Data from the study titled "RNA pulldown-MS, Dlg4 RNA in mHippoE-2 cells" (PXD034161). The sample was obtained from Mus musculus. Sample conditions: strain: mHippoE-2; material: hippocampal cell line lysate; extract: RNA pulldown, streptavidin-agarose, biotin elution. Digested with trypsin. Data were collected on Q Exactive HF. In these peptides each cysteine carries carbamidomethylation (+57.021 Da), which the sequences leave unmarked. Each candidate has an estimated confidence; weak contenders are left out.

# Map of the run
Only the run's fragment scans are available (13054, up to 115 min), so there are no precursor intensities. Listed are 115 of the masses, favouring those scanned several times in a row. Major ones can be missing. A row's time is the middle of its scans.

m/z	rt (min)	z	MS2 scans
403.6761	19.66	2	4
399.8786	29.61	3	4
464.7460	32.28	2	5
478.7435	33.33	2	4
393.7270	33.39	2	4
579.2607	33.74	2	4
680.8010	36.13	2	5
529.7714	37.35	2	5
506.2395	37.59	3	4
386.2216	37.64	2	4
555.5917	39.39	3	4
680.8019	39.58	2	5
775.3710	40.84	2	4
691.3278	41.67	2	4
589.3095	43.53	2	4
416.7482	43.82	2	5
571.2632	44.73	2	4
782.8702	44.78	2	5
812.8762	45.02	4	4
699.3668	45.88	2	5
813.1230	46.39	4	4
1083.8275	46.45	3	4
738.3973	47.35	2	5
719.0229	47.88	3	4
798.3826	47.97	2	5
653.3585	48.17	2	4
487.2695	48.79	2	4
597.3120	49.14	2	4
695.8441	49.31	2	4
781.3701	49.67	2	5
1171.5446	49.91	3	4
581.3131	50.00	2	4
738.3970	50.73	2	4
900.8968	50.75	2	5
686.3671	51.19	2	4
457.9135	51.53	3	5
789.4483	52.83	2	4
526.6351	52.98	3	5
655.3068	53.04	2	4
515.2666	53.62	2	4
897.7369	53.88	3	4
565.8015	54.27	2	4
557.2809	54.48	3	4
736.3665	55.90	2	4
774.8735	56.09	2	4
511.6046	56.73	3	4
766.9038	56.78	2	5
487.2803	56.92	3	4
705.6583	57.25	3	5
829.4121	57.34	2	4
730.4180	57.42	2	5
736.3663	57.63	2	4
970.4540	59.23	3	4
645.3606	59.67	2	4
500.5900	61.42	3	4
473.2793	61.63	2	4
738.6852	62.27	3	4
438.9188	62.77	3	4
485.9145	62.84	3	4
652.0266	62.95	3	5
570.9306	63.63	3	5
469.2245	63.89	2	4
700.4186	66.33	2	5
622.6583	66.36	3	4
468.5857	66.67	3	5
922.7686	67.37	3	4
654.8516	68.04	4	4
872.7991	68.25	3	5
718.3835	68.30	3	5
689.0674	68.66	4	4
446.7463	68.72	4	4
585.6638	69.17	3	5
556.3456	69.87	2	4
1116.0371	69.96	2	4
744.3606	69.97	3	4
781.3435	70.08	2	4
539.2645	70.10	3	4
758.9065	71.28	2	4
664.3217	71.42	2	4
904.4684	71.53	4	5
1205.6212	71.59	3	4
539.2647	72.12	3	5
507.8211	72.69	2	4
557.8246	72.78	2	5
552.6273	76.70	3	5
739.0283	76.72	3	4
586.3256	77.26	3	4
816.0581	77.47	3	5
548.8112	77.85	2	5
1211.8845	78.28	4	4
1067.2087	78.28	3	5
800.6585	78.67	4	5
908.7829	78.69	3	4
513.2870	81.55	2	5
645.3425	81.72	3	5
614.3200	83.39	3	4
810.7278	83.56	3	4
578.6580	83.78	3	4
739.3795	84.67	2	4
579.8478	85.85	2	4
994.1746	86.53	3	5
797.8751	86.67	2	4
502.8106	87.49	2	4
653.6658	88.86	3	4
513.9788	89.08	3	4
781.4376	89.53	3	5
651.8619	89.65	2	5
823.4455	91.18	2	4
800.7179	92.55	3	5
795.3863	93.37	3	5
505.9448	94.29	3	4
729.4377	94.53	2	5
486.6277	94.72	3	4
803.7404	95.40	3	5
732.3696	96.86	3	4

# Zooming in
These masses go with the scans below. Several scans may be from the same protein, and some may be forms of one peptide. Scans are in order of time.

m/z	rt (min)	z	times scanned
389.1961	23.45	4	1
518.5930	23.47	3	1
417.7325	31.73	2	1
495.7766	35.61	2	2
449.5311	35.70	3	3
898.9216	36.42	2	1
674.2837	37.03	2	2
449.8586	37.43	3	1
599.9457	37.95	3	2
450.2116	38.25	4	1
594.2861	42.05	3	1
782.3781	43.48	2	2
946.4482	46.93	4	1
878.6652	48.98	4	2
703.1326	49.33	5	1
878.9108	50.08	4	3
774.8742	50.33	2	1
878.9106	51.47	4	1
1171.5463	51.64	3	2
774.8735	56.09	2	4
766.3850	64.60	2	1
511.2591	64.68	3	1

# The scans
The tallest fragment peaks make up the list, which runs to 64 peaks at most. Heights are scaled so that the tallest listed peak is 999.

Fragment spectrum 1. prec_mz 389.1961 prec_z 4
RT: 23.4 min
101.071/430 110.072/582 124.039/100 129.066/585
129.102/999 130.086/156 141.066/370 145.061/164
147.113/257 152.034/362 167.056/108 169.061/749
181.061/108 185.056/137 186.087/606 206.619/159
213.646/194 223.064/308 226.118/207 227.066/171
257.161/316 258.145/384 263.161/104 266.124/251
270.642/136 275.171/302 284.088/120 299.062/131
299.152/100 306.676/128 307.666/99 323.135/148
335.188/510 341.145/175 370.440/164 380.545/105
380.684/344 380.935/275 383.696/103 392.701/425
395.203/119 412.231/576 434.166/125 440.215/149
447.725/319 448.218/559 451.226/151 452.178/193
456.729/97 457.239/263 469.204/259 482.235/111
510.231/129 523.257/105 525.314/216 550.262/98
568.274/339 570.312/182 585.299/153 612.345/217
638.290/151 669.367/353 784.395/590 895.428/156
Peak identities:
147.113 → y1
275.171 → y2
412.231 → y3
206.619 → y3(2+)
525.314 → y4
263.161 → y4(2+)
612.345 → y5
306.676 → y5(2+)
669.367 → y6
335.188 → y6(2+)
784.395 → y7
392.701 → y7(2+)
456.729 → y8(2+)
570.312 → y10(2+)
380.545 → y10(3+)
186.087 → b2
129.102 → y1-18
130.086 → y1-17
257.161 → y2-18
258.145 → y2-17
395.203 → y3-17
383.696 → y7-18(2+)
895.428 → y8-17
447.725 → y8-18(2+)
448.218 → y8-17(2+)
169.061 → b2-17
284.088 → b3-17
145.061 → internal-GS
266.124 → internal-HQ
457.239 → internal-DNKV
101.071 → imm(Q)
110.072 → imm(H)
Rank 1: GQDNKVQN(+0.98)GSLHQK, probability 99%
Source protein: YTH domain-containing family protein 1 (Ythdf1, P59326)

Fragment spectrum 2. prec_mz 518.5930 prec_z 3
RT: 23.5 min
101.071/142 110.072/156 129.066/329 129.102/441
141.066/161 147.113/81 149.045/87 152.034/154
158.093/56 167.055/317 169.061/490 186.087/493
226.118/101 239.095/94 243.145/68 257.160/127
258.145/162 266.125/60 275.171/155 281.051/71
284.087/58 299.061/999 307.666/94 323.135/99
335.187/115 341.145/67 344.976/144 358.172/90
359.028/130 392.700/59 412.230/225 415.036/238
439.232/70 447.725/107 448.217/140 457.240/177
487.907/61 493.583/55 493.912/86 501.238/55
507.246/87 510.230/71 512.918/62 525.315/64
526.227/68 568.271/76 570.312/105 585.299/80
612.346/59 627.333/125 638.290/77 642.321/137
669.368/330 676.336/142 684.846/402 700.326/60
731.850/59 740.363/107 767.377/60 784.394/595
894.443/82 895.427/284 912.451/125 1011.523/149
The same neutral mass as scan 1, at another charge and at about the same time. Recurring here: that scan's y3, y4, y5, y6, y6(2+), y7, y7(2+) and y10(2+).
Peak identities:
147.113 → y1
275.171 → y2
412.230 → y3
525.315 → y4
612.346 → y5
669.368 → y6
335.187 → y6(2+)
784.394 → y7
392.700 → y7(2+)
912.451 → y8
1011.523 → y9
570.312 → y10(2+)
627.333 → y11(2+)
684.846 → y12(2+)
186.087 → b2
642.321 → b6
129.102 → y1-18
257.160 → y2-18
258.145 → y2-17
894.443 → y8-18
895.427 → y8-17
447.725 → y8-18(2+)
448.217 → y8-17(2+)
676.336 → y12-17(2+)
740.363 → y13-17(2+)
169.061 → b2-17
284.087 → b3-17
526.227 → b5-17
158.093 → a2
512.918 → parent-17(3+)
243.145 → internal-NK
266.125 → internal-HQ
358.172 → internal-DNK
457.240 → internal-DNKV
101.071 → imm(Q)
110.072 → imm(H)
Rank 1: GQDNKVQN(+0.98)GSLHQK, probability 99%
Source protein: YTH domain-containing family protein 1 (Ythdf1, P59326)

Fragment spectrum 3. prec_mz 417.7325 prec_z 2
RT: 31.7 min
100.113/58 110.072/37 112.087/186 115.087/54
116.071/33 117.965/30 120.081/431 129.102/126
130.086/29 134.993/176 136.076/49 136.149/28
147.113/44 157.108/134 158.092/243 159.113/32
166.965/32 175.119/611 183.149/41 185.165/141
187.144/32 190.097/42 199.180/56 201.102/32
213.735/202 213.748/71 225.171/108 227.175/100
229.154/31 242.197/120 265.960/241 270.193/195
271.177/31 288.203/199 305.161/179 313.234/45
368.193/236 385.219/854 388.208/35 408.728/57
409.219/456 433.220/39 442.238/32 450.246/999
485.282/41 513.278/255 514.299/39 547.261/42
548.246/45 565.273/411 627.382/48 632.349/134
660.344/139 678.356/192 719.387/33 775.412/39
Peak identities:
175.119 → y1
450.246 → y4
565.273 → y5
678.356 → y6
270.193 → b2
385.219 → b3
442.238 → b4
513.278 → b5
660.344 → b6
157.108 → y1-18
158.092 → y1-17
305.161 → y2-17
433.220 → y4-17
547.261 → y5-18
548.246 → y5-17
368.193 → b3-17
242.197 → a2
485.282 → a5
632.349 → a6
408.728 → parent-18(2+)
409.219 → parent-17(2+)
112.087 → imm(R-17)
120.081 → imm(F)
Rank 1: RLDGAFR, probability 99%
Source protein: YTH domain-containing family protein 1 (Ythdf1, P59326)

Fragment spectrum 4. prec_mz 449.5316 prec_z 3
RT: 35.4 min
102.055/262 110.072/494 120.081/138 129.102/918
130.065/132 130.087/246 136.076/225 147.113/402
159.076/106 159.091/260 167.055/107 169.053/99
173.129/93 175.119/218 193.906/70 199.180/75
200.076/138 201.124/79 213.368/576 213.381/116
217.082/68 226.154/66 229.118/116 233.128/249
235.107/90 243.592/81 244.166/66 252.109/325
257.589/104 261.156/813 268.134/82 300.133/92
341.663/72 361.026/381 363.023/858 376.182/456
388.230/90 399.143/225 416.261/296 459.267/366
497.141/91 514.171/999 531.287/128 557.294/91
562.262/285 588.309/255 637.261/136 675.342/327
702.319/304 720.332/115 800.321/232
Peak identities:
147.113 → y1
261.156 → y2
376.182 → y3
562.262 → y4
720.332 → y6
252.109 → b2
399.143 → b3
200.076 → b3(2+)
514.171 → b4
257.589 → b4(2+)
129.102 → y1-18
130.087 → y1-17
702.319 → y6-18
497.141 → b4-17
159.076 → internal-GT
201.124 → internal-DI-28
229.118 → internal-DI
110.072 → imm(H)
159.091 → imm(W)
Rank 1: HNM(+15.99)DIGTWDNK, probability 99%
Source protein: YTH domain-containing family protein 1 (Ythdf1, P59326) (or a close relative)
Further peaks fit a co-eluting peptide: IKGEELSEANVR (3+, m/z 448.91): y1 175.119, y3 388.230, y4 459.267, b5 557.294, y5 588.309, y6 675.342

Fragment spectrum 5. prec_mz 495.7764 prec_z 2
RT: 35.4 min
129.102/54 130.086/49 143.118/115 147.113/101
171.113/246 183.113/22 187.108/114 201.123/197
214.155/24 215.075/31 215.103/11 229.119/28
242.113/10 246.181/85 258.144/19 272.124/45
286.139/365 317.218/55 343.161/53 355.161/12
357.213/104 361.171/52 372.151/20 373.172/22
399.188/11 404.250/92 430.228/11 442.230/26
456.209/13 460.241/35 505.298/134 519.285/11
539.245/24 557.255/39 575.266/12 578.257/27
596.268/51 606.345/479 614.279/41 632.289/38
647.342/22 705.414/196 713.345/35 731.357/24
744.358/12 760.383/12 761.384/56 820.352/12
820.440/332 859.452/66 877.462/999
Peak identities:
147.113 → y1
246.181 → y2
317.218 → y3
404.250 → y4
505.298 → y5
606.345 → y6
705.414 → y7
820.440 → y8
877.462 → y9
171.113 → b2
286.139 → b3
129.102 → y1-18
130.086 → y1-17
859.452 → y9-18
430.228 → y9-18(2+)
143.118 → a2
258.144 → a3
183.113 → internal-VT-18
187.108 → internal-DV-28
201.123 → internal-VT
215.103 → internal-DV
272.124 → internal-GDV
361.171 → internal-TTSA
373.172 → internal-GDVT
Rank 1: IGDVTTSAVK, probability 99%
Source protein: YTH domain-containing family protein 1 (Ythdf1, P59326)

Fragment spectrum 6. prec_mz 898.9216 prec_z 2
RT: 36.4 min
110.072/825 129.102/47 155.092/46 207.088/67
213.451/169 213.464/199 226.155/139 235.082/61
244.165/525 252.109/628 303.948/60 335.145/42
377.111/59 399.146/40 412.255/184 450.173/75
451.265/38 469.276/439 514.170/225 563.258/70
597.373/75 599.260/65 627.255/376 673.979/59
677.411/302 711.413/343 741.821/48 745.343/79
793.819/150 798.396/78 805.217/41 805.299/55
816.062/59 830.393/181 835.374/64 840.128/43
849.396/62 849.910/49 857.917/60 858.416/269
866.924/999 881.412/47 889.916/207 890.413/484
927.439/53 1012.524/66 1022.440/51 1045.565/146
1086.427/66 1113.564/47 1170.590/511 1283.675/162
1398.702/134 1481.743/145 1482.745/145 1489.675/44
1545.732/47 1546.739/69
Relative to scan 4, this peptide measures about 450.26 Da heavier. The peaks in common include that scan's b2, b3 and b4. Shifted by that mass: that scan's y1 to 597.373 (y6 here), y2 to 711.413 (y7 here), y4 to 1012.524 (y9 here), y6 to 1170.590 (y11 here).
Peak identities:
244.165 → y2
412.255 → y4
469.276 → y5
597.373 → y6
711.413 → y7
1012.524 → y9
1113.564 → y10
1170.590 → y11
1283.675 → y12
1398.702 → y13
1545.732 → y14
830.393 → y15(2+)
252.109 → b2
399.146 → b3
514.170 → b4
627.255 → b5
1086.427 → b9
741.821 → b13(2+)
129.102 → y1-18
226.155 → y2-18
1481.743 → y14-64
798.396 → y15-64(2+)
235.082 → b2-17
335.145 → b3-64
450.173 → b4-64
563.258 → b5-64
1489.675 → b14-64
599.260 → a5
866.924 → parent-64(2+)
889.916 → parent-18(2+)
890.413 → parent-17(2+)
377.111 → internal-NM(+15.99)D
110.072 → imm(H)
1482.745 → y14-64 M+1
1546.739 → y14 M+1
Rank 1: HNM(+15.99)DIGTWDNKGPAPK, probability 99%
Source protein: YTH domain-containing family protein 1 (Ythdf1, P59326)

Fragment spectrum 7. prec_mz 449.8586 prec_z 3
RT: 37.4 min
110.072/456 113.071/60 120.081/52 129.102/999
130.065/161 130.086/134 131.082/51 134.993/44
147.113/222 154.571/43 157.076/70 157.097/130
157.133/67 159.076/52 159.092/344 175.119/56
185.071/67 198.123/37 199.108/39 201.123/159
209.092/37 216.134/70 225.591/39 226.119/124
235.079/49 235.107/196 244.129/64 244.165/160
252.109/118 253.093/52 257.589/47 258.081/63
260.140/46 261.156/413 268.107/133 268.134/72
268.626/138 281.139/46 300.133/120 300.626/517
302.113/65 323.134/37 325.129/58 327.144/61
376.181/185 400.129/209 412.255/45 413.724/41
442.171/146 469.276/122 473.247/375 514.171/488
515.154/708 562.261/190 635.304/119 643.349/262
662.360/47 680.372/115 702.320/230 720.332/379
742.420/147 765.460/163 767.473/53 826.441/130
Against scan 4, this peptide measures about 0.98 Da heavier. The peaks in common include that scan's y1, y2, y3, y4 and y6. Moved by the same mass, divided by the ion's charge: that scan's b2 to 253.093, b3 to 400.129, b4 to 515.154, b4(2+) to 258.081.
Peak identities:
147.113 → y1
261.156 → y2
131.082 → y2(2+)
376.181 → y3
562.261 → y4
720.332 → y6
253.093 → b2
400.129 → b3
515.154 → b4
258.081 → b4(2+)
129.102 → y1-18
130.086 → y1-17
244.129 → y2-17
702.320 → y6-18
235.079 → b2-18
110.072 → imm(H)
159.092 → imm(W)
Rank 1: HN(+0.98)M(+15.99)DIGTWDNK, probability 98%
Source protein: YTH domain-containing family protein 1 (Ythdf1, P59326) (or a close relative)

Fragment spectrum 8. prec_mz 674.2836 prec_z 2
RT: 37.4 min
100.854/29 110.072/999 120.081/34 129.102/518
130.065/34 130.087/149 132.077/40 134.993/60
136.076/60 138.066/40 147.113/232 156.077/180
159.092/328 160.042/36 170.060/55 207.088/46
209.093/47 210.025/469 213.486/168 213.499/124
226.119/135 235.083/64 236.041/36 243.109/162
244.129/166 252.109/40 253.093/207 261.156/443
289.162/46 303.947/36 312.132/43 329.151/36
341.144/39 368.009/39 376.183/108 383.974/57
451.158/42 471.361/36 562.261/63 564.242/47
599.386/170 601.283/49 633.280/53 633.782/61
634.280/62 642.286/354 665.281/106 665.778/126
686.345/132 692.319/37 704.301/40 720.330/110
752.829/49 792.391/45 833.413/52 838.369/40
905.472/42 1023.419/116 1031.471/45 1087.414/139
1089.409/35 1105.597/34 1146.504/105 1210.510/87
Same neutral mass as scan 7, at another charge and at about the same time. The peaks in common include scan 7's b2, y1, y2, y3, y4 and y6.
Peak identities:
147.113 → y1
261.156 → y2
376.183 → y3
562.261 → y4
720.330 → y6
833.413 → y7
1210.510 → y10
253.093 → b2
1087.414 → b9
129.102 → y1-18
130.087 → y1-17
244.129 → y2-17
1031.471 → y9-64
1146.504 → y10-64
235.083 → b2-18
451.158 → b4-64
564.242 → b5-64
1023.419 → b9-64
642.286 → parent-64(2+)
665.281 → parent-18(2+)
110.072 → imm(H)
159.092 → imm(W)
665.778 → parent-18(2+) M+1
Rank 1: HN(+0.98)M(+15.99)DIGTWDNK, probability 99%
Source protein: YTH domain-containing family protein 1 (Ythdf1, P59326) (or a close relative)

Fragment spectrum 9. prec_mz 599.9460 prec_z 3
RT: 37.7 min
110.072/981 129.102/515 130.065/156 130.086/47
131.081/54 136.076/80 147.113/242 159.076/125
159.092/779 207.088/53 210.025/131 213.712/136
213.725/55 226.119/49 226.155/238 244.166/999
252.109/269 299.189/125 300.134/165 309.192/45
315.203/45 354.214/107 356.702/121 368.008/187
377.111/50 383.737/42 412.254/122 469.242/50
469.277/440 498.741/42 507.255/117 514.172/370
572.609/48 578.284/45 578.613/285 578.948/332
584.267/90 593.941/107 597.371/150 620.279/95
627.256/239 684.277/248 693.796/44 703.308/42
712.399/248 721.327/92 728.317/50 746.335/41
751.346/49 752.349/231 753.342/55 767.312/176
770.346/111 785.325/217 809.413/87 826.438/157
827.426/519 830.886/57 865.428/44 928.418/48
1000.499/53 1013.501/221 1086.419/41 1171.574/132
Relative to scan 6, the neutral mass is about 0.99 Da heavier. Shared peaks include scan 6's b2, b4, b5, y2, y4, y5 and y6. Moved by the same mass, divided by the ion's charge: that scan's y7 to 712.399, y9 to 1013.501, y11 to 1171.574, y15(2+) to 830.886.
Peak identities:
147.113 → y1
244.166 → y2
315.203 → y3
412.254 → y4
469.277 → y5
597.371 → y6
299.189 → y6(2+)
712.399 → y7
356.702 → y7(2+)
827.426 → y8
1013.501 → y9
507.255 → y9(2+)
1171.574 → y11
830.886 → y15(2+)
252.109 → b2
514.172 → b4
627.256 → b5
684.277 → b6
785.325 → b7
693.796 → b12(2+)
129.102 → y1-18
130.086 → y1-17
226.155 → y2-18
809.413 → y8-18
498.741 → y9-17(2+)
620.279 → b6-64
721.327 → b7-64
767.312 → b7-18
578.613 → parent-64(3+)
593.941 → parent-18(3+)
131.081 → internal-GT-28
159.076 → internal-GT
226.119 → internal-GPA
354.214 → internal-KGPA
377.111 → internal-NM(+15.99)D
110.072 → imm(H)
159.092 → imm(W)
578.948 → parent-64(3+) M+1
Rank 1: HNM(+15.99)DIGTWDN(+0.98)KGPAPK, probability 99%
Source protein: YTH domain-containing family protein 1 (Ythdf1, P59326)

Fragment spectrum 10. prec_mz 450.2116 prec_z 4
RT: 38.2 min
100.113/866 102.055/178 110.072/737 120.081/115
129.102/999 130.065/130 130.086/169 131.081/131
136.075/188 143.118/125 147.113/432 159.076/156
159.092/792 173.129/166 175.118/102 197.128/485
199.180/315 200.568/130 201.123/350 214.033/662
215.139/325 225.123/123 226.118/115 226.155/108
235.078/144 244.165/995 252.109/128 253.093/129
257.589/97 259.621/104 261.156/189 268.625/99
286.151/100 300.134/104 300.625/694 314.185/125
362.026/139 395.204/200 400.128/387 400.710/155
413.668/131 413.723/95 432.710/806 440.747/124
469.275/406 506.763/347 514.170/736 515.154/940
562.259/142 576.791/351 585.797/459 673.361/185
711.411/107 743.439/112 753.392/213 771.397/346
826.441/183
Same neutral mass as scan 9, at another charge. A modification may sit on another residue here, which would move the fragments between the two sites. Recurring here: that scan's y1, y2 and y5.
Peak identities:
147.113 → y1
244.165 → y2
469.275 → y5
711.411 → y7
826.441 → y8
413.723 → y8(2+)
506.763 → y9(2+)
585.797 → y11(2+)
253.093 → b2
400.128 → b3
200.568 → b3(2+)
515.154 → b4
129.102 → y1-18
130.086 → y1-17
226.155 → y2-18
576.791 → y11-18(2+)
226.118 → internal-GPA
110.072 → imm(H)
159.092 → imm(W)
Rank 1: HN(+0.98)M(+15.99)DIGTWDNKGPAPK, probability 95%
Source protein: YTH domain-containing family protein 1 (Ythdf1, P59326)

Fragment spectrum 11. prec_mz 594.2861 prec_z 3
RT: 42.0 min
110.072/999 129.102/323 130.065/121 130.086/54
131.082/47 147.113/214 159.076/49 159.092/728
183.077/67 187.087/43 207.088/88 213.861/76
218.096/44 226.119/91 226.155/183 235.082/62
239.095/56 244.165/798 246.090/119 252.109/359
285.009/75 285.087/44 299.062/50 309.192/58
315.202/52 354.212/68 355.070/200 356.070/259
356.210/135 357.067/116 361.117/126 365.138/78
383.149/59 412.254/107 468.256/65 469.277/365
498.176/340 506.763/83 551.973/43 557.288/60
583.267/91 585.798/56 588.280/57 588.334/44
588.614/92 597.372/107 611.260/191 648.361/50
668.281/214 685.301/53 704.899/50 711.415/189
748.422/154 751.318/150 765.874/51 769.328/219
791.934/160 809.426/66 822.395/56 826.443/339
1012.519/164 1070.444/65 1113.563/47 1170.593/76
Compared with scan 6, this peptide measures about 15.99 Da lighter. Recurring here: scan 6's y2, y4, y5, y6, y7, y9, y10 and y11. Shifted by that mass, divided by the ion's charge: scan 6's b3 to 383.149, b4 to 498.176, b5 to 611.260, b9 to 1070.444, y15(2+) to 822.395.
Peak identities:
147.113 → y1
244.165 → y2
315.202 → y3
412.254 → y4
469.277 → y5
597.372 → y6
711.415 → y7
356.210 → y7(2+)
826.443 → y8
1012.519 → y9
506.763 → y9(2+)
1113.563 → y10
557.288 → y10(2+)
1170.593 → y11
585.798 → y11(2+)
822.395 → y15(2+)
252.109 → b2
383.149 → b3
498.176 → b4
611.260 → b5
668.281 → b6
769.328 → b7
1070.444 → b9
685.301 → b12(2+)
129.102 → y1-18
130.086 → y1-17
226.155 → y2-18
235.082 → b2-17
365.138 → b3-18
751.318 → b7-18
583.267 → a5
588.280 → parent-18(3+)
588.614 → parent-17(3+)
131.082 → internal-GT-28
159.076 → internal-GT
218.096 → internal-NM-28
226.119 → internal-GPA
246.090 → internal-NM
354.212 → internal-KGPA
361.117 → internal-NMD
110.072 → imm(H)
159.092 → imm(W)
Rank 1: HNMDIGTWDNKGPAPK, probability 99%
Source protein: YTH domain-containing family protein 1 (Ythdf1, P59326)

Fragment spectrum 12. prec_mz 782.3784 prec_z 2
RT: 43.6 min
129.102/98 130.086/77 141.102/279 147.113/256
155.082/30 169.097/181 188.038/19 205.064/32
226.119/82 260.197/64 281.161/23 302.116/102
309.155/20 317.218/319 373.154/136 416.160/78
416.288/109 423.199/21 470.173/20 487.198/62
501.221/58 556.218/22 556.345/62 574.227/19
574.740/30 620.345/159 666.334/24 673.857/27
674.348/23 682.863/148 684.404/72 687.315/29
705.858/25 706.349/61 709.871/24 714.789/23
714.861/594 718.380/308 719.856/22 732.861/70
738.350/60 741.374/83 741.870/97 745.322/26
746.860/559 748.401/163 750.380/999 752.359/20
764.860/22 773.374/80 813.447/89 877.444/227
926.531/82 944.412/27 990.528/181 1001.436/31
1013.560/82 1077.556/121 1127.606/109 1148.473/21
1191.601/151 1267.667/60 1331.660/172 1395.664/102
Peak identities:
147.113 → y1
260.197 → y2
317.218 → y3
416.288 → y4
620.345 → y6
748.401 → y7
877.444 → y8
990.528 → y9
1077.556 → y10
1191.601 → y11
1395.664 → y13
746.860 → y14(2+)
169.097 → b2
226.119 → b3
373.154 → b4
487.198 → b5
574.227 → b6
687.315 → b7
944.412 → b9
1001.436 → b10
1148.473 → b11
129.102 → y1-18
130.086 → y1-17
556.345 → y6-64
684.404 → y7-64
813.447 → y8-64
926.531 → y9-64
1013.560 → y10-64
1127.606 → y11-64
1331.660 → y13-64
714.861 → y14-64(2+)
738.350 → y14-17(2+)
309.155 → b4-64
423.199 → b5-64
470.173 → b5-17
556.218 → b6-18
752.359 → b8-64
141.102 → a2
750.380 → parent-64(2+)
773.374 → parent-18(2+)
155.082 → internal-PG
205.064 → internal-GM(+15.99)
302.116 → internal-PGM(+15.99)
416.160 → internal-PGM(+15.99)N
Rank 1: APGM(+15.99)NSLEQGM(+15.99)VGLK, probability 99%
Source protein: YTH domain-containing family protein 1 (Ythdf1, P59326)

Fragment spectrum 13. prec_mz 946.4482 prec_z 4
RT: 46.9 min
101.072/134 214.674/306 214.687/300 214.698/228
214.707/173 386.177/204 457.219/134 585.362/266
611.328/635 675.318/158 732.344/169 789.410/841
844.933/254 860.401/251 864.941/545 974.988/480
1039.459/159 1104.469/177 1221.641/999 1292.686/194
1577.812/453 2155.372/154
Peak identities:
585.362 → y5
1221.641 → y11
611.328 → y11(2+)
1292.686 → y12
1577.812 → y15
789.410 → y15(2+)
386.177 → b3
457.219 → b4
675.318 → b6
732.344 → b7
860.401 → b8
1039.459 → b22(2+)
844.933 → y16-17(2+)
101.072 → imm(Q)
Rank 1: NRN(+0.98)AAFGQSGGANSDSNSVGNAQPTSAPSVESHPVLEK, probability 55%; or N(+0.98)RNAAFGQSGGANSDSNSVGNAQPTSAPSVESHPVLEK, probability 35%
Localization is not certain.
Source protein: YTH domain-containing family protein 1 (Ythdf1, P59326)

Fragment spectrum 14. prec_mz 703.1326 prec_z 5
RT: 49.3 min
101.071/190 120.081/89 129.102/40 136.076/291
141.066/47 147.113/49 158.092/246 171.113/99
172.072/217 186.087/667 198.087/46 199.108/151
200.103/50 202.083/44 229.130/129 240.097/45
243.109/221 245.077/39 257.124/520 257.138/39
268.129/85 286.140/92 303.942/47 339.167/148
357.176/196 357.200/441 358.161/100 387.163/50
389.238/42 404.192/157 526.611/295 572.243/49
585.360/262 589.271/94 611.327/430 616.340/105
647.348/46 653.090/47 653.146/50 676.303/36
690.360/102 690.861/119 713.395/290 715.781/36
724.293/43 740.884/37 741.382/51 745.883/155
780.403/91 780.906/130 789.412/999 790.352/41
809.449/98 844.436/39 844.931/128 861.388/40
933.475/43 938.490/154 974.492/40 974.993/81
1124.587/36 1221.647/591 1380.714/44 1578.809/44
Peak identities:
147.113 → y1
389.238 → y3
585.360 → y5
809.449 → y7
938.490 → y8
1124.587 → y10
1221.647 → y11
611.327 → y11(2+)
690.360 → y13(2+)
740.884 → y14(2+)
789.412 → y15(2+)
526.611 → y15(3+)
974.492 → y19(2+)
186.087 → b2
257.124 → b3
404.192 → b4
589.271 → b6
676.303 → b7
790.352 → b9
861.388 → b10
129.102 → y1-18
780.403 → y15-18(2+)
780.906 → y15-17(2+)
844.436 → y16-18(2+)
844.931 → y16-17(2+)
240.097 → b3-17
387.163 → b4-17
572.243 → b6-17
158.092 → a2
229.130 → a3
171.113 → internal-PT-28
172.072 → internal-GN
199.108 → internal-PT
200.103 → internal-AQ
202.083 → internal-NS
243.109 → internal-GAN
268.129 → internal-PTS-18
286.140 → internal-PTS
357.176 → internal-PTSA
101.071 → imm(Q)
120.081 → imm(F)
690.861 → y13(2+) M+1
741.382 → y14(2+) M+1
974.993 → y19(2+) M+1
Rank 1: NAAFGQSGGANSDSNSVGNAQPTSAPSVESHPVLEK, probability 99%
Source protein: YTH domain-containing family protein 1 (Ythdf1, P59326)

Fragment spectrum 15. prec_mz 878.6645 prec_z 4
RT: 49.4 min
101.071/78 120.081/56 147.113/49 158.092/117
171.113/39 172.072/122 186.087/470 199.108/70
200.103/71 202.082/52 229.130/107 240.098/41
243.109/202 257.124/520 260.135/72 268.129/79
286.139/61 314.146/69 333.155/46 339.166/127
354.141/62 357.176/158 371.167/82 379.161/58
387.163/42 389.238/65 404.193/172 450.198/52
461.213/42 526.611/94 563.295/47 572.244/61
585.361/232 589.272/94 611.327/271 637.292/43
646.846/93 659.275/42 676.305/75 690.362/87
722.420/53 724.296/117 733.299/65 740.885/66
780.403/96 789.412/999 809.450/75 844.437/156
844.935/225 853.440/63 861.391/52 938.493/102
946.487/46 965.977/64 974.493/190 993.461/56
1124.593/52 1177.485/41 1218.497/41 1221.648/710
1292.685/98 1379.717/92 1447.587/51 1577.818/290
The same neutral mass as scan 14, in a different charge state and at about the same time. Recurring here: that scan's y10, y11, y11(2+), y13(2+), y14(2+), y15(2+), y15(3+) and y19(2+).
Peak identities:
147.113 → y1
389.238 → y3
585.361 → y5
722.420 → y6
809.450 → y7
938.493 → y8
1124.593 → y10
1221.648 → y11
611.327 → y11(2+)
1292.685 → y12
646.846 → y12(2+)
1379.717 → y13
690.362 → y13(2+)
740.885 → y14(2+)
1577.818 → y15
789.412 → y15(2+)
526.611 → y15(3+)
853.440 → y16(2+)
974.493 → y19(2+)
186.087 → b2
257.124 → b3
404.193 → b4
461.213 → b5
589.272 → b6
676.305 → b7
861.391 → b10
1177.485 → b13
780.403 → y15-18(2+)
844.437 → y16-18(2+)
844.935 → y16-17(2+)
965.977 → y19-17(2+)
240.098 → b3-17
387.163 → b4-17
572.244 → b6-17
659.275 → b7-17
1447.587 → b16-18
158.092 → a2
229.130 → a3
171.113 → internal-PT-28
172.072 → internal-GN
199.108 → internal-PT
200.103 → internal-AQ
202.082 → internal-NS
243.109 → internal-GAN
268.129 → internal-PTS-18
286.139 → internal-PTS
314.146 → internal-NAQ
333.155 → internal-FGQ
354.141 → internal-ESH
357.176 → internal-PTSA
371.167 → internal-GNAQ
637.292 → internal-PSVESH
101.071 → imm(Q)
120.081 → imm(F)
Rank 1: NAAFGQSGGANSDSNSVGNAQPTSAPSVESHPVLEK, probability 99%
Source protein: YTH domain-containing family protein 1 (Ythdf1, P59326)

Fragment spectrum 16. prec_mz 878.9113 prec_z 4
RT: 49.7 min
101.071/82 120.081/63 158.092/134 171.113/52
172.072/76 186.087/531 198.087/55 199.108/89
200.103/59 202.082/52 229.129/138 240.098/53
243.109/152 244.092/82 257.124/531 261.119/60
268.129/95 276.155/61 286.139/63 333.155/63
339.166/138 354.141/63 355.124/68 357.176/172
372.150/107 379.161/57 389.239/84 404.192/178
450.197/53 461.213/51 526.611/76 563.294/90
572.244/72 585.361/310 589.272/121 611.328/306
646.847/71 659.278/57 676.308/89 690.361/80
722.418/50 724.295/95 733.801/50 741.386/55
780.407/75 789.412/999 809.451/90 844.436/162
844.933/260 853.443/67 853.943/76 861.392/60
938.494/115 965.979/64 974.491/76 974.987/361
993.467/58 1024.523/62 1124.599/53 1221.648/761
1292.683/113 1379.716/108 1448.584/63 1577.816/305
Compared with scan 15, the neutral mass is about 0.99 Da heavier. Recurring here: scan 15's y12, y12(2+), y13, y13(2+), y15, y15(2+), y15(3+) and y16(2+). Shifted by that mass, divided by the ion's charge: that scan's y19(2+) to 974.987.
Peak identities:
276.155 → y2
389.239 → y3
585.361 → y5
722.418 → y6
809.451 → y7
938.494 → y8
1124.599 → y10
1221.648 → y11
611.328 → y11(2+)
1292.683 → y12
646.847 → y12(2+)
1379.716 → y13
690.361 → y13(2+)
1577.816 → y15
789.412 → y15(2+)
526.611 → y15(3+)
853.443 → y16(2+)
974.987 → y19(2+)
1024.523 → y20(2+)
186.087 → b2
257.124 → b3
404.192 → b4
461.213 → b5
589.272 → b6
676.308 → b7
861.392 → b10
780.407 → y15-18(2+)
844.436 → y16-18(2+)
844.933 → y16-17(2+)
965.979 → y19-18(2+)
240.098 → b3-17
572.244 → b6-17
659.278 → b7-17
158.092 → a2
229.129 → a3
171.113 → internal-PT-28
199.108 → internal-PT
200.103 → internal-AQ
202.082 → internal-NS
243.109 → internal-GAN
244.092 → internal-GN(+0.98)A
268.129 → internal-PTS-18
286.139 → internal-PTS
333.155 → internal-FGQ
354.141 → internal-ESH
357.176 → internal-PTSA
372.150 → internal-GN(+0.98)AQ
101.071 → imm(Q)
120.081 → imm(F)
853.943 → y16(2+) M+1
Rank 1: NAAFGQSGGANSDSNSVGN(+0.98)AQPTSAPSVESHPVLEK, probability 65%; or NAAFGQSGGANSDSNSVGNAQPTSAPSVESHPVLEK with an M+1 precursor, probability 10%; or NAAFGQSGGANSDSNSVGNAQ(+0.98)PTSAPSVESHPVLEK, probability 5%; or NAAFGQSGGAN(+0.98)SDSNSVGNAQPTSAPSVESHPVLEK, probability 5%
Source protein: YTH domain-containing family protein 1 (Ythdf1, P59326)

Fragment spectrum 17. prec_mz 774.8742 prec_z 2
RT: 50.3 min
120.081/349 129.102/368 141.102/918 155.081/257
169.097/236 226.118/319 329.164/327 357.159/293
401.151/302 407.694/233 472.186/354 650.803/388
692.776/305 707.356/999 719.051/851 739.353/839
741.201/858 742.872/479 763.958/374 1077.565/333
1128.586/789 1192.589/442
Compared with scan 12, this peptide measures about 15.01 Da lighter. Shared peaks include that scan's b2, b3 and y10. Moved by the same mass, divided by the ion's charge: scan 12's b5 to 472.186, y14(2+) to 739.353.
Peak identities:
1077.565 → y10
1192.589 → y11
739.353 → y14(2+)
169.097 → b2
226.118 → b3
357.159 → b4
472.186 → b5
129.102 → y1-18
1128.586 → y11-64
707.356 → y14-64(2+)
141.102 → a2
329.164 → a4
742.872 → parent-64(2+)
401.151 → internal-PGMN(+0.98)
Rank 1: APGMN(+0.98)SLEQGM(+15.99)VGLK, probability 85%
Source protein: YTH domain-containing family protein 1 (Ythdf1, P59326)

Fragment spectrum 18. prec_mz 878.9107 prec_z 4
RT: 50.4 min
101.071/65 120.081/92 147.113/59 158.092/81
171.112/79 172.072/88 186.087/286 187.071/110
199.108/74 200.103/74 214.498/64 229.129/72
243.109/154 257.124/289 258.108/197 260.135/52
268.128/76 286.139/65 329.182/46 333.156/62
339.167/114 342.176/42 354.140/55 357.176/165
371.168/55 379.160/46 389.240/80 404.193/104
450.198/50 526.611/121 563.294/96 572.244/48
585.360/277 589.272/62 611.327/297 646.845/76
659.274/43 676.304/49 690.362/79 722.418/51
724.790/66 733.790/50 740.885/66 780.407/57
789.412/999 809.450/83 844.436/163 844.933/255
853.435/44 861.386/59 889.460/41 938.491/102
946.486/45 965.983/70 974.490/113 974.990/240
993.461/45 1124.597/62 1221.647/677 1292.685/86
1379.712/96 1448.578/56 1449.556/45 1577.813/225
Peak identities:
147.113 → y1
389.240 → y3
585.360 → y5
722.418 → y6
809.450 → y7
938.491 → y8
1124.597 → y10
1221.647 → y11
611.327 → y11(2+)
1292.685 → y12
646.845 → y12(2+)
1379.712 → y13
690.362 → y13(2+)
740.885 → y14(2+)
1577.813 → y15
789.412 → y15(2+)
526.611 → y15(3+)
853.435 → y16(2+)
974.490 → y19(2+)
186.087 → b2
257.124 → b3
404.193 → b4
589.272 → b6
676.304 → b7
861.386 → b10
780.407 → y15-18(2+)
844.436 → y16-18(2+)
844.933 → y16-17(2+)
965.983 → y19-17(2+)
572.244 → b6-17
659.274 → b7-17
1448.578 → b16-18
1449.556 → b16-17
158.092 → a2
229.129 → a3
171.112 → internal-PT-28
172.072 → internal-GN
187.071 → internal-AN(+0.98)
199.108 → internal-PT
200.103 → internal-AQ
243.109 → internal-GNA
268.128 → internal-PTS-18
286.139 → internal-PTS
333.156 → internal-FGQ
342.176 → internal-VGNA
354.140 → internal-ESH
357.176 → internal-PTSA
371.168 → internal-GNAQ
101.071 → imm(Q)
120.081 → imm(F)
974.990 → y19(2+) M+1
Rank 1: NAAFGQSGGAN(+0.98)SDSNSVGNAQPTSAPSVESHPVLEK, probability 40%; or NAAFGQSGGANSDSN(+0.98)SVGNAQPTSAPSVESHPVLEK, probability 25%; or NAAFGQSGGANSDSNSVGN(+0.98)AQPTSAPSVESHPVLEK, probability 15%; or NAAFGQSGGANSDSNSVGNAQPTSAPSVESHPVLEK with an M+1 precursor, probability 10%
Source protein: YTH domain-containing family protein 1 (Ythdf1, P59326)

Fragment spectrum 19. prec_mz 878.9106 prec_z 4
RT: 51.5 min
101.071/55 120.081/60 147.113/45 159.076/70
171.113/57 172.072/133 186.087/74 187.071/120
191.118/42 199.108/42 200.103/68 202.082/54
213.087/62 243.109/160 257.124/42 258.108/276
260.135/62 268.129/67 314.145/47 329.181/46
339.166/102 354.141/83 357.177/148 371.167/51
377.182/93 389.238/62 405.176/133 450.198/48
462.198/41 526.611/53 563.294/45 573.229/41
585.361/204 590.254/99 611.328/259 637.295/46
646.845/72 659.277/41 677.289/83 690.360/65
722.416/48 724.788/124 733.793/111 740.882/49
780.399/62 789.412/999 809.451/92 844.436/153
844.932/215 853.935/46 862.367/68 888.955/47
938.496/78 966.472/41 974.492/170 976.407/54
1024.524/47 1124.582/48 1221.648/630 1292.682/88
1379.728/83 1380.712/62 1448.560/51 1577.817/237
Relative to scan 15, the neutral mass is about 0.98 Da heavier. Shared peaks include that scan's y12(2+), y13, y13(2+), y14(2+), y15, y15(2+), y15(3+) and y19(2+). Shifted by that mass: scan 15's b2 to 187.071, b3 to 258.108, b4 to 405.176, b5 to 462.198, b6 to 590.254.
Peak identities:
147.113 → y1
389.238 → y3
585.361 → y5
722.416 → y6
809.451 → y7
938.496 → y8
1221.648 → y11
611.328 → y11(2+)
1292.682 → y12
646.845 → y12(2+)
1379.728 → y13
690.360 → y13(2+)
740.882 → y14(2+)
1577.817 → y15
789.412 → y15(2+)
526.611 → y15(3+)
888.955 → y17(2+)
974.492 → y19(2+)
187.071 → b2
258.108 → b3
405.176 → b4
462.198 → b5
590.254 → b6
677.289 → b7
862.367 → b10
976.407 → b11
780.399 → y15-18(2+)
844.436 → y16-18(2+)
844.932 → y16-17(2+)
573.229 → b6-17
659.277 → b7-18
1448.560 → b16-18
159.076 → a2
377.182 → a4
171.113 → internal-PT-28
172.072 → internal-GN
186.087 → internal-GQ
199.108 → internal-PT
200.103 → internal-AQ
202.082 → internal-NS
243.109 → internal-GAN
314.145 → internal-NAQ
354.141 → internal-ESH
357.177 → internal-PTSA
371.167 → internal-GNAQ
637.295 → internal-PSVESH
101.071 → imm(Q)
120.081 → imm(F)
Rank 1: N(+0.98)AAFGQSGGANSDSNSVGNAQPTSAPSVESHPVLEK, probability 95%
Source protein: YTH domain-containing family protein 1 (Ythdf1, P59326)

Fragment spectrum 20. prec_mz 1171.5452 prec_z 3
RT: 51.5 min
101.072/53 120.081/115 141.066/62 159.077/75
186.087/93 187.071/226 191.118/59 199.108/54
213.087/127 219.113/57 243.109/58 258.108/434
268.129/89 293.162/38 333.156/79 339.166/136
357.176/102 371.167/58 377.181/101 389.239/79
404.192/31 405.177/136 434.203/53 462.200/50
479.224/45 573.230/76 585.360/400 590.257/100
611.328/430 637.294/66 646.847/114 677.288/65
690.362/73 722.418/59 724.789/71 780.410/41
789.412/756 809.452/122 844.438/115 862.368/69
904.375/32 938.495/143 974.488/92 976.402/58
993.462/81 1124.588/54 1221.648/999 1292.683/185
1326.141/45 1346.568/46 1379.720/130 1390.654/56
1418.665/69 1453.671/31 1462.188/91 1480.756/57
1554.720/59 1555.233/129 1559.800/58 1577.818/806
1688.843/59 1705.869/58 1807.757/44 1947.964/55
The same neutral mass as scan 19, at another charge and at about the same time. Shared peaks include that scan's y11(2+), y12, y12(2+), y13, y13(2+), y15, y15(2+) and y19(2+).
Peak identities:
389.239 → y3
585.360 → y5
722.418 → y6
809.452 → y7
938.495 → y8
1124.588 → y10
1221.648 → y11
611.328 → y11(2+)
1292.683 → y12
646.847 → y12(2+)
1379.720 → y13
690.362 → y13(2+)
1480.756 → y14
1577.818 → y15
789.412 → y15(2+)
1705.869 → y16
1947.964 → y19
974.488 → y19(2+)
1326.141 → y26(2+)
1418.665 → y29(2+)
1462.188 → y30(2+)
1554.720 → y32(2+)
187.071 → b2
258.108 → b3
405.177 → b4
462.200 → b5
590.257 → b6
677.288 → b7
862.368 → b10
1807.757 → b20
1559.800 → y15-18
780.410 → y15-18(2+)
1688.843 → y16-17
844.438 → y16-18(2+)
1453.671 → y30-17(2+)
573.230 → b6-17
159.077 → a2
377.181 → a4
434.203 → a5
186.087 → internal-GQ
191.118 → internal-AF-28
199.108 → internal-PT
219.113 → internal-AF
243.109 → internal-GAN
333.156 → internal-FGQ
357.176 → internal-PTSA
371.167 → internal-GNAQ
404.192 → internal-AFGQ
637.294 → internal-PSVESH
101.072 → imm(Q)
120.081 → imm(F)
1555.233 → y32(2+) M+1
Rank 1: N(+0.98)AAFGQSGGANSDSNSVGNAQPTSAPSVESHPVLEK, probability 98%
Source protein: YTH domain-containing family protein 1 (Ythdf1, P59326)

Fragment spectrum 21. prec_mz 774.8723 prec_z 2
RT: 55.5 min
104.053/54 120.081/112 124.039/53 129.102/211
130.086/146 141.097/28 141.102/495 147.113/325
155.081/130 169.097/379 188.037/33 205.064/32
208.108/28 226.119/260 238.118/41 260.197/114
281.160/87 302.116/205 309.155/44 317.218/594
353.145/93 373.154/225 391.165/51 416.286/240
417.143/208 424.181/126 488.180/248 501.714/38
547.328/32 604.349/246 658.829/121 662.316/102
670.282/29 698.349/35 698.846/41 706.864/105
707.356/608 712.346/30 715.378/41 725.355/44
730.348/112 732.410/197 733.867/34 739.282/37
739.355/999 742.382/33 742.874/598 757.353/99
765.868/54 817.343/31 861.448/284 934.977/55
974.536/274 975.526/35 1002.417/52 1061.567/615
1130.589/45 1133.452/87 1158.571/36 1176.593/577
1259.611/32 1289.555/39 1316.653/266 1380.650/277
Same precursor as scan 17, but 5 min later. A modification may sit on another residue here, which would move the fragments between the two sites. Recurring here: scan 17's b2, b3 and y14(2+).
Peak identities:
147.113 → y1
260.197 → y2
317.218 → y3
416.286 → y4
547.328 → y5
604.349 → y6
732.410 → y7
861.448 → y8
974.536 → y9
1061.567 → y10
1176.593 → y11
662.316 → y12(2+)
1380.650 → y13
739.355 → y14(2+)
169.097 → b2
226.119 → b3
373.154 → b4
488.180 → b5
817.343 → b8
1002.417 → b10
1133.452 → b11
1289.555 → b13
129.102 → y1-18
130.086 → y1-17
715.378 → y7-17
1316.653 → y13-64
707.356 → y14-64(2+)
730.348 → y14-18(2+)
208.108 → b3-18
309.155 → b4-64
424.181 → b5-64
670.282 → b7-18
141.102 → a2
742.874 → parent-64(2+)
765.868 → parent-18(2+)
155.081 → internal-PG
205.064 → internal-GM(+15.99)
302.116 → internal-PGM(+15.99)
417.143 → internal-PGM(+15.99)N(+0.98)
104.053 → imm(M)
Rank 1: APGM(+15.99)N(+0.98)SLEQGMVGLK, probability 99%
Source protein: YTH domain-containing family protein 1 (Ythdf1, P59326)

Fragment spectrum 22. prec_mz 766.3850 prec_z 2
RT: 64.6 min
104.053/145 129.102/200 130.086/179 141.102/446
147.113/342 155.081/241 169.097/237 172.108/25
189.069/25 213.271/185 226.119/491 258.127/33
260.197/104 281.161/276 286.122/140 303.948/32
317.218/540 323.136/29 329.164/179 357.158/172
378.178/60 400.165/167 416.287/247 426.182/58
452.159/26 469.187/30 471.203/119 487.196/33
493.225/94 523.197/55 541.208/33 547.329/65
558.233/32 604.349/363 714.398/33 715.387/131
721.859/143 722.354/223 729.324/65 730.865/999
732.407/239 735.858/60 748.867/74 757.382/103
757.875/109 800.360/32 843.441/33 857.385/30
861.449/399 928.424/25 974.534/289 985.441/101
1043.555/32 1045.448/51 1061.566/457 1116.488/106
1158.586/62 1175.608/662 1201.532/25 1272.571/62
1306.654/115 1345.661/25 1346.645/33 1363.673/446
Against scan 12, the neutral mass is about 31.99 Da lighter. Recurring here: that scan's b2, b3, y1, y2, y3 and y4. Shifted by that mass, divided by the ion's charge: scan 12's b11 to 1116.488, y13 to 1363.673, y14(2+) to 730.865.
Peak identities:
147.113 → y1
260.197 → y2
317.218 → y3
416.287 → y4
547.329 → y5
604.349 → y6
732.407 → y7
861.449 → y8
974.534 → y9
1061.566 → y10
1175.608 → y11
1306.654 → y12
1363.673 → y13
730.865 → y14(2+)
169.097 → b2
226.119 → b3
357.158 → b4
471.203 → b5
558.233 → b6
800.360 → b8
928.424 → b9
985.441 → b10
1116.488 → b11
1272.571 → b13
129.102 → y1-18
130.086 → y1-17
715.387 → y7-17
843.441 → y8-18
1043.555 → y10-18
1158.586 → y11-17
1345.661 → y13-18
1346.645 → y13-17
721.859 → y14-18(2+)
722.354 → y14-17(2+)
541.208 → b6-17
141.102 → a2
329.164 → a4
757.382 → parent-18(2+)
757.875 → parent-17(2+)
155.081 → internal-PG
189.069 → internal-GM
286.122 → internal-PGM
400.165 → internal-PGMN
487.196 → internal-PGMNS
104.053 → imm(M)
Rank 1: APGMNSLEQGMVGLK, probability 99%
Source protein: YTH domain-containing family protein 1 (Ythdf1, P59326)

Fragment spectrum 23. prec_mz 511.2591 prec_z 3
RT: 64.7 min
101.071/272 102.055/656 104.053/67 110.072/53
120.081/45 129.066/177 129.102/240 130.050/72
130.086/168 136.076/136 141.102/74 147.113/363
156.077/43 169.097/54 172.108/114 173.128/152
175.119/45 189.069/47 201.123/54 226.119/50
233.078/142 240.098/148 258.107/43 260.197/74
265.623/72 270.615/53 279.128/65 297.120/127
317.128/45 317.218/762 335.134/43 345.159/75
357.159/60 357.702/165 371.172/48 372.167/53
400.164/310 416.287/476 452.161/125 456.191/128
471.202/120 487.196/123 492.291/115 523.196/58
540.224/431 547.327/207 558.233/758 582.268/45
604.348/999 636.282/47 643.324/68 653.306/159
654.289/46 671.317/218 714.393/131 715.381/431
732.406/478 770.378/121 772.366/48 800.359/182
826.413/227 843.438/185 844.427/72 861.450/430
The same neutral mass as scan 22, in a different charge state and at about the same time. Recurring here: that scan's y1, y2, y3, y4, y5, y6, y7 and y8.
Peak identities:
147.113 → y1
260.197 → y2
317.218 → y3
416.287 → y4
547.327 → y5
604.348 → y6
732.406 → y7
861.450 → y8
169.097 → b2
226.119 → b3
357.159 → b4
471.202 → b5
558.233 → b6
671.317 → b7
800.359 → b8
129.102 → y1-18
130.086 → y1-17
715.381 → y7-17
843.438 → y8-18
844.427 → y8-17
540.224 → b6-18
653.306 → b7-18
654.289 → b7-17
141.102 → a2
643.324 → a7
772.366 → a8
173.128 → internal-SL-28
189.069 → internal-GM
201.123 → internal-SL
240.098 → internal-EQ-18
258.107 → internal-EQ
317.128 → internal-QGM
345.159 → internal-GMVG
400.164 → internal-PGMN
487.196 → internal-PGMNS
101.071 → imm(Q)
102.055 → imm(E)
104.053 → imm(M)
Rank 1: APGMNSLEQGMVGLK, probability 98%
Source protein: YTH domain-containing family protein 1 (Ythdf1, P59326)

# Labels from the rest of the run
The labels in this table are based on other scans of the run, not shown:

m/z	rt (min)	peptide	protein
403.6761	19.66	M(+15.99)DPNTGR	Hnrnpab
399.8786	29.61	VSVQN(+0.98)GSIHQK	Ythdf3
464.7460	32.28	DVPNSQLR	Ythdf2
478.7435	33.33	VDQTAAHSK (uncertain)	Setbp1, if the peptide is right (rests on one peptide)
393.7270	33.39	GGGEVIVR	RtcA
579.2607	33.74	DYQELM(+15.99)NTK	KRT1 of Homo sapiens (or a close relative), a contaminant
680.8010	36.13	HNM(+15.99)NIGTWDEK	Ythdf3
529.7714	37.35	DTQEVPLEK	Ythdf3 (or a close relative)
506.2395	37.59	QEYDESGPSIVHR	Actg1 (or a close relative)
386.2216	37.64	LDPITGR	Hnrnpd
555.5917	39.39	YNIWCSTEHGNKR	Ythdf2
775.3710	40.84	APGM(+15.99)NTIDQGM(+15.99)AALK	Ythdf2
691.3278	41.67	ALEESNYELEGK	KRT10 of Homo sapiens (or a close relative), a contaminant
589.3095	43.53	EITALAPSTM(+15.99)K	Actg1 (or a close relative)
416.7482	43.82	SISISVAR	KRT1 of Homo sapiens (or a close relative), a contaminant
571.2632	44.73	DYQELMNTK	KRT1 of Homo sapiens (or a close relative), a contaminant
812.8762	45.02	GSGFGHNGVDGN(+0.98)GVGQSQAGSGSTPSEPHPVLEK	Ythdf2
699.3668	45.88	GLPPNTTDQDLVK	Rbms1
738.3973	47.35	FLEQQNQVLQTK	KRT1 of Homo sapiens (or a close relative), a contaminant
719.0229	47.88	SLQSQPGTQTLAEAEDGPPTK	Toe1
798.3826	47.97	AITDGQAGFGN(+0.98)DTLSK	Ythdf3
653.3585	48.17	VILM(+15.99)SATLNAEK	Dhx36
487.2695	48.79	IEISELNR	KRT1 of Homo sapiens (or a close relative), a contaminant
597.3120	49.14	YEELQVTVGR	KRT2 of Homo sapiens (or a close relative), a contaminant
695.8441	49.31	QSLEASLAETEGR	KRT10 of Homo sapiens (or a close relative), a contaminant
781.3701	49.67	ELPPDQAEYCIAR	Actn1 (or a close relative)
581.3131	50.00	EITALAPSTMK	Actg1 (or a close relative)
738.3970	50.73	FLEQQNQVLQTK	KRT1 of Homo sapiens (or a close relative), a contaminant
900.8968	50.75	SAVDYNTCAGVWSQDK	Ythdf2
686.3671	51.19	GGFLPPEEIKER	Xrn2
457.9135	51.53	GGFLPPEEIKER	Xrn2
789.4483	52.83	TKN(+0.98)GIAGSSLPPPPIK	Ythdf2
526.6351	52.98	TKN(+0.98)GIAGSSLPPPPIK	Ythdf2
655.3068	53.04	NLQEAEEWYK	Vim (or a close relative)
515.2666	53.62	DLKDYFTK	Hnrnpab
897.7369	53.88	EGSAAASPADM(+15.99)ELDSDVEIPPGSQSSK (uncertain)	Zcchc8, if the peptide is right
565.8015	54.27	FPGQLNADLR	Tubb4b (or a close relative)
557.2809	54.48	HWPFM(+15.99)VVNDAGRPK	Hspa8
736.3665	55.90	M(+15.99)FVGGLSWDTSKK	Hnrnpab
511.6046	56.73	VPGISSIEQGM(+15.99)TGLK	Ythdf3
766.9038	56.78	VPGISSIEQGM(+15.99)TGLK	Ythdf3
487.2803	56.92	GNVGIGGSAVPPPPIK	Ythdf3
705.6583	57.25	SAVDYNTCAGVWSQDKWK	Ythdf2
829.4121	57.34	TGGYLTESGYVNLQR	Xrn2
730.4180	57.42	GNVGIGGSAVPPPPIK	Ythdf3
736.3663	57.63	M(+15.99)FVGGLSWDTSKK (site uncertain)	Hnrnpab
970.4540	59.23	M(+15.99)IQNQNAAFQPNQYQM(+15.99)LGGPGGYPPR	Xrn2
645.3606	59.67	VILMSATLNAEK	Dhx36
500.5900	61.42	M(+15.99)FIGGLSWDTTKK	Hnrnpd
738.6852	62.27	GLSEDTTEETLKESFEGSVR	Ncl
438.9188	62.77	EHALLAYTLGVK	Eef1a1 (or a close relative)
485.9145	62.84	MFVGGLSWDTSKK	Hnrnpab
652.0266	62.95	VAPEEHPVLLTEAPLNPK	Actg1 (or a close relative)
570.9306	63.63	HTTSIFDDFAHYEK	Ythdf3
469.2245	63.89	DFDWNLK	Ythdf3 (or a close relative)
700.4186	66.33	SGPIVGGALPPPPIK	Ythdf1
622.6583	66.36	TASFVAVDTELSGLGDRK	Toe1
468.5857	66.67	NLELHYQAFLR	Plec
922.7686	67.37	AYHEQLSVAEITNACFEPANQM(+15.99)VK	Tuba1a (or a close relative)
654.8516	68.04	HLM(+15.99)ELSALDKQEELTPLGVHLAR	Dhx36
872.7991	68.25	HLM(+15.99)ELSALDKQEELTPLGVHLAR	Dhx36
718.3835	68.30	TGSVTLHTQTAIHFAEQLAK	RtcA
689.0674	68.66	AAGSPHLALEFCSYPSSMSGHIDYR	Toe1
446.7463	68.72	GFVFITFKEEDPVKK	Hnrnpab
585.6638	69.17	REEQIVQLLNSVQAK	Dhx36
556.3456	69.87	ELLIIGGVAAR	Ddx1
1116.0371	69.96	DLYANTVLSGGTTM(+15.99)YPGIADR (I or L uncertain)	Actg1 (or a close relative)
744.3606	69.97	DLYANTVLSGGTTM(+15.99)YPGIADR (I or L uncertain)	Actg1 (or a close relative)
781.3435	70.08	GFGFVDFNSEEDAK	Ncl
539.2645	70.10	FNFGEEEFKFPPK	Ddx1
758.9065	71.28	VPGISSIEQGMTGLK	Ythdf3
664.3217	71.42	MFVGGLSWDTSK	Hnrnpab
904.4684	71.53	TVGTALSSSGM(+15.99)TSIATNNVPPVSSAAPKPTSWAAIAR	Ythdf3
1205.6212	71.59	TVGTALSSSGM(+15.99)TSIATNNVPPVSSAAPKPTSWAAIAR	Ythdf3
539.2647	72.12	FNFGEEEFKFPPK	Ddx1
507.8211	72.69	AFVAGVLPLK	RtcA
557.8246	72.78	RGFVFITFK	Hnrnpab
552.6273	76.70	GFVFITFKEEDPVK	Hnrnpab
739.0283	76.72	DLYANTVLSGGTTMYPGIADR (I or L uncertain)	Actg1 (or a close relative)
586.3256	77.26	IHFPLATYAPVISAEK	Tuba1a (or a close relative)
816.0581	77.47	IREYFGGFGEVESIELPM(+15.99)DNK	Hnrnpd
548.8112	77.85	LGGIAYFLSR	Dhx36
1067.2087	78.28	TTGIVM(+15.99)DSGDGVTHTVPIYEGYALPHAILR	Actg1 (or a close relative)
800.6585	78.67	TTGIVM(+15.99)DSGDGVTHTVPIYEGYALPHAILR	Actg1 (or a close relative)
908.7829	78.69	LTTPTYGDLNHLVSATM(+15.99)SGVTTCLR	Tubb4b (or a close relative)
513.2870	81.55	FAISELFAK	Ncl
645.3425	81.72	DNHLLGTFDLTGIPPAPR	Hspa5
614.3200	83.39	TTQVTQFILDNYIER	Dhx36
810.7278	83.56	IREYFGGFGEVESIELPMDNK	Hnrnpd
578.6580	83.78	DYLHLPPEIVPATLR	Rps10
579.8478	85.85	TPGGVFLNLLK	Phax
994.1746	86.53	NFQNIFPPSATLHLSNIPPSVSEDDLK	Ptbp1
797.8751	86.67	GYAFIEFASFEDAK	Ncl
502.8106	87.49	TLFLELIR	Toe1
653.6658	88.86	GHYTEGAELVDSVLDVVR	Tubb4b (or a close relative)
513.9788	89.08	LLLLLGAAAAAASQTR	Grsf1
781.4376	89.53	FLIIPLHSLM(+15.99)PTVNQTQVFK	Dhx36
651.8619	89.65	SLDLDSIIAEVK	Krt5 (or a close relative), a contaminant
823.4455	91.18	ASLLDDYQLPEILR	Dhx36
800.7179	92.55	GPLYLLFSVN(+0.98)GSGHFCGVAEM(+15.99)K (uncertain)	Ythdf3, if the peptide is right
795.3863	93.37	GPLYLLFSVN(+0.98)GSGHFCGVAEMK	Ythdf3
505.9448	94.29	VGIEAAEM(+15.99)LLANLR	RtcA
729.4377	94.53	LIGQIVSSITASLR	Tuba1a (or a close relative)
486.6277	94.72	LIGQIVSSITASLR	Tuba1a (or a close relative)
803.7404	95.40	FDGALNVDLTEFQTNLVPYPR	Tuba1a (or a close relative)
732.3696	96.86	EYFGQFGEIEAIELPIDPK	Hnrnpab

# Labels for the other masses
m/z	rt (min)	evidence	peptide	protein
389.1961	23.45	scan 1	GQDNKVQN(+0.98)GSLHQK	Ythdf1
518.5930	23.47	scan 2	GQDNKVQN(+0.98)GSLHQK	Ythdf1
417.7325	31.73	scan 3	RLDGAFR	Ythdf1
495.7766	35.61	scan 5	IGDVTTSAVK	Ythdf1
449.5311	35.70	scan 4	HNM(+15.99)DIGTWDNK	Ythdf1 (or a close relative)
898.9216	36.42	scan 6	HNM(+15.99)DIGTWDNKGPAPK	Ythdf1
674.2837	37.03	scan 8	HN(+0.98)M(+15.99)DIGTWDNK	Ythdf1 (or a close relative)
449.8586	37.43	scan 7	HN(+0.98)M(+15.99)DIGTWDNK	Ythdf1 (or a close relative)
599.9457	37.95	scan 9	HNM(+15.99)DIGTWDN(+0.98)KGPAPK	Ythdf1
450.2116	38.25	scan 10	HN(+0.98)M(+15.99)DIGTWDNKGPAPK	Ythdf1
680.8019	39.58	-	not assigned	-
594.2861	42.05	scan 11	HNMDIGTWDNKGPAPK	Ythdf1
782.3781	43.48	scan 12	APGM(+15.99)NSLEQGM(+15.99)VGLK	Ythdf1
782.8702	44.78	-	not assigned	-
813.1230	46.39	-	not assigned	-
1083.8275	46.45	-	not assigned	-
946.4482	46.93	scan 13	NRN(+0.98)AAFGQSGGANSDSNSVGNAQPTSAPSVESHPVLEK (site uncertain)	Ythdf1
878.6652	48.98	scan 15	NAAFGQSGGANSDSNSVGNAQPTSAPSVESHPVLEK	Ythdf1
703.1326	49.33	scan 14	NAAFGQSGGANSDSNSVGNAQPTSAPSVESHPVLEK	Ythdf1
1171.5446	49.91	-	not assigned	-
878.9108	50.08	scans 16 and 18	NAAFGQSGGANSDSNSVGN(+0.98)AQPTSAPSVESHPVLEK (modification uncertain)	Ythdf1
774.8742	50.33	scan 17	APGMN(+0.98)SLEQGM(+15.99)VGLK	Ythdf1
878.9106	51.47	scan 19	N(+0.98)AAFGQSGGANSDSNSVGNAQPTSAPSVESHPVLEK	Ythdf1
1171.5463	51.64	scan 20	N(+0.98)AAFGQSGGANSDSNSVGNAQPTSAPSVESHPVLEK	Ythdf1
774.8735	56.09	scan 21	APGM(+15.99)N(+0.98)SLEQGMVGLK	Ythdf1
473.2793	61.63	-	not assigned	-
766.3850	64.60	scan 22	APGMNSLEQGMVGLK	Ythdf1
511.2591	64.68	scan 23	APGMNSLEQGMVGLK	Ythdf1
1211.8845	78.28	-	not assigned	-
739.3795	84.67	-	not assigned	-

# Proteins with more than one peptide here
- Scans 1, 2, 3, 4, 5, 6, 7, 8, 9, 10, 11, 12, 13, 14, 15, 16, 17, 18, 19, 20, 21, 22 and 23: 8 peptides of YTH domain-containing family protein 1 (Ythdf1, P59326). These scans cover residues 13-26, 177-201, 267-282, 333-370 and 420-426 of its 559 residues. 1 of the peptides could also come from a close relative.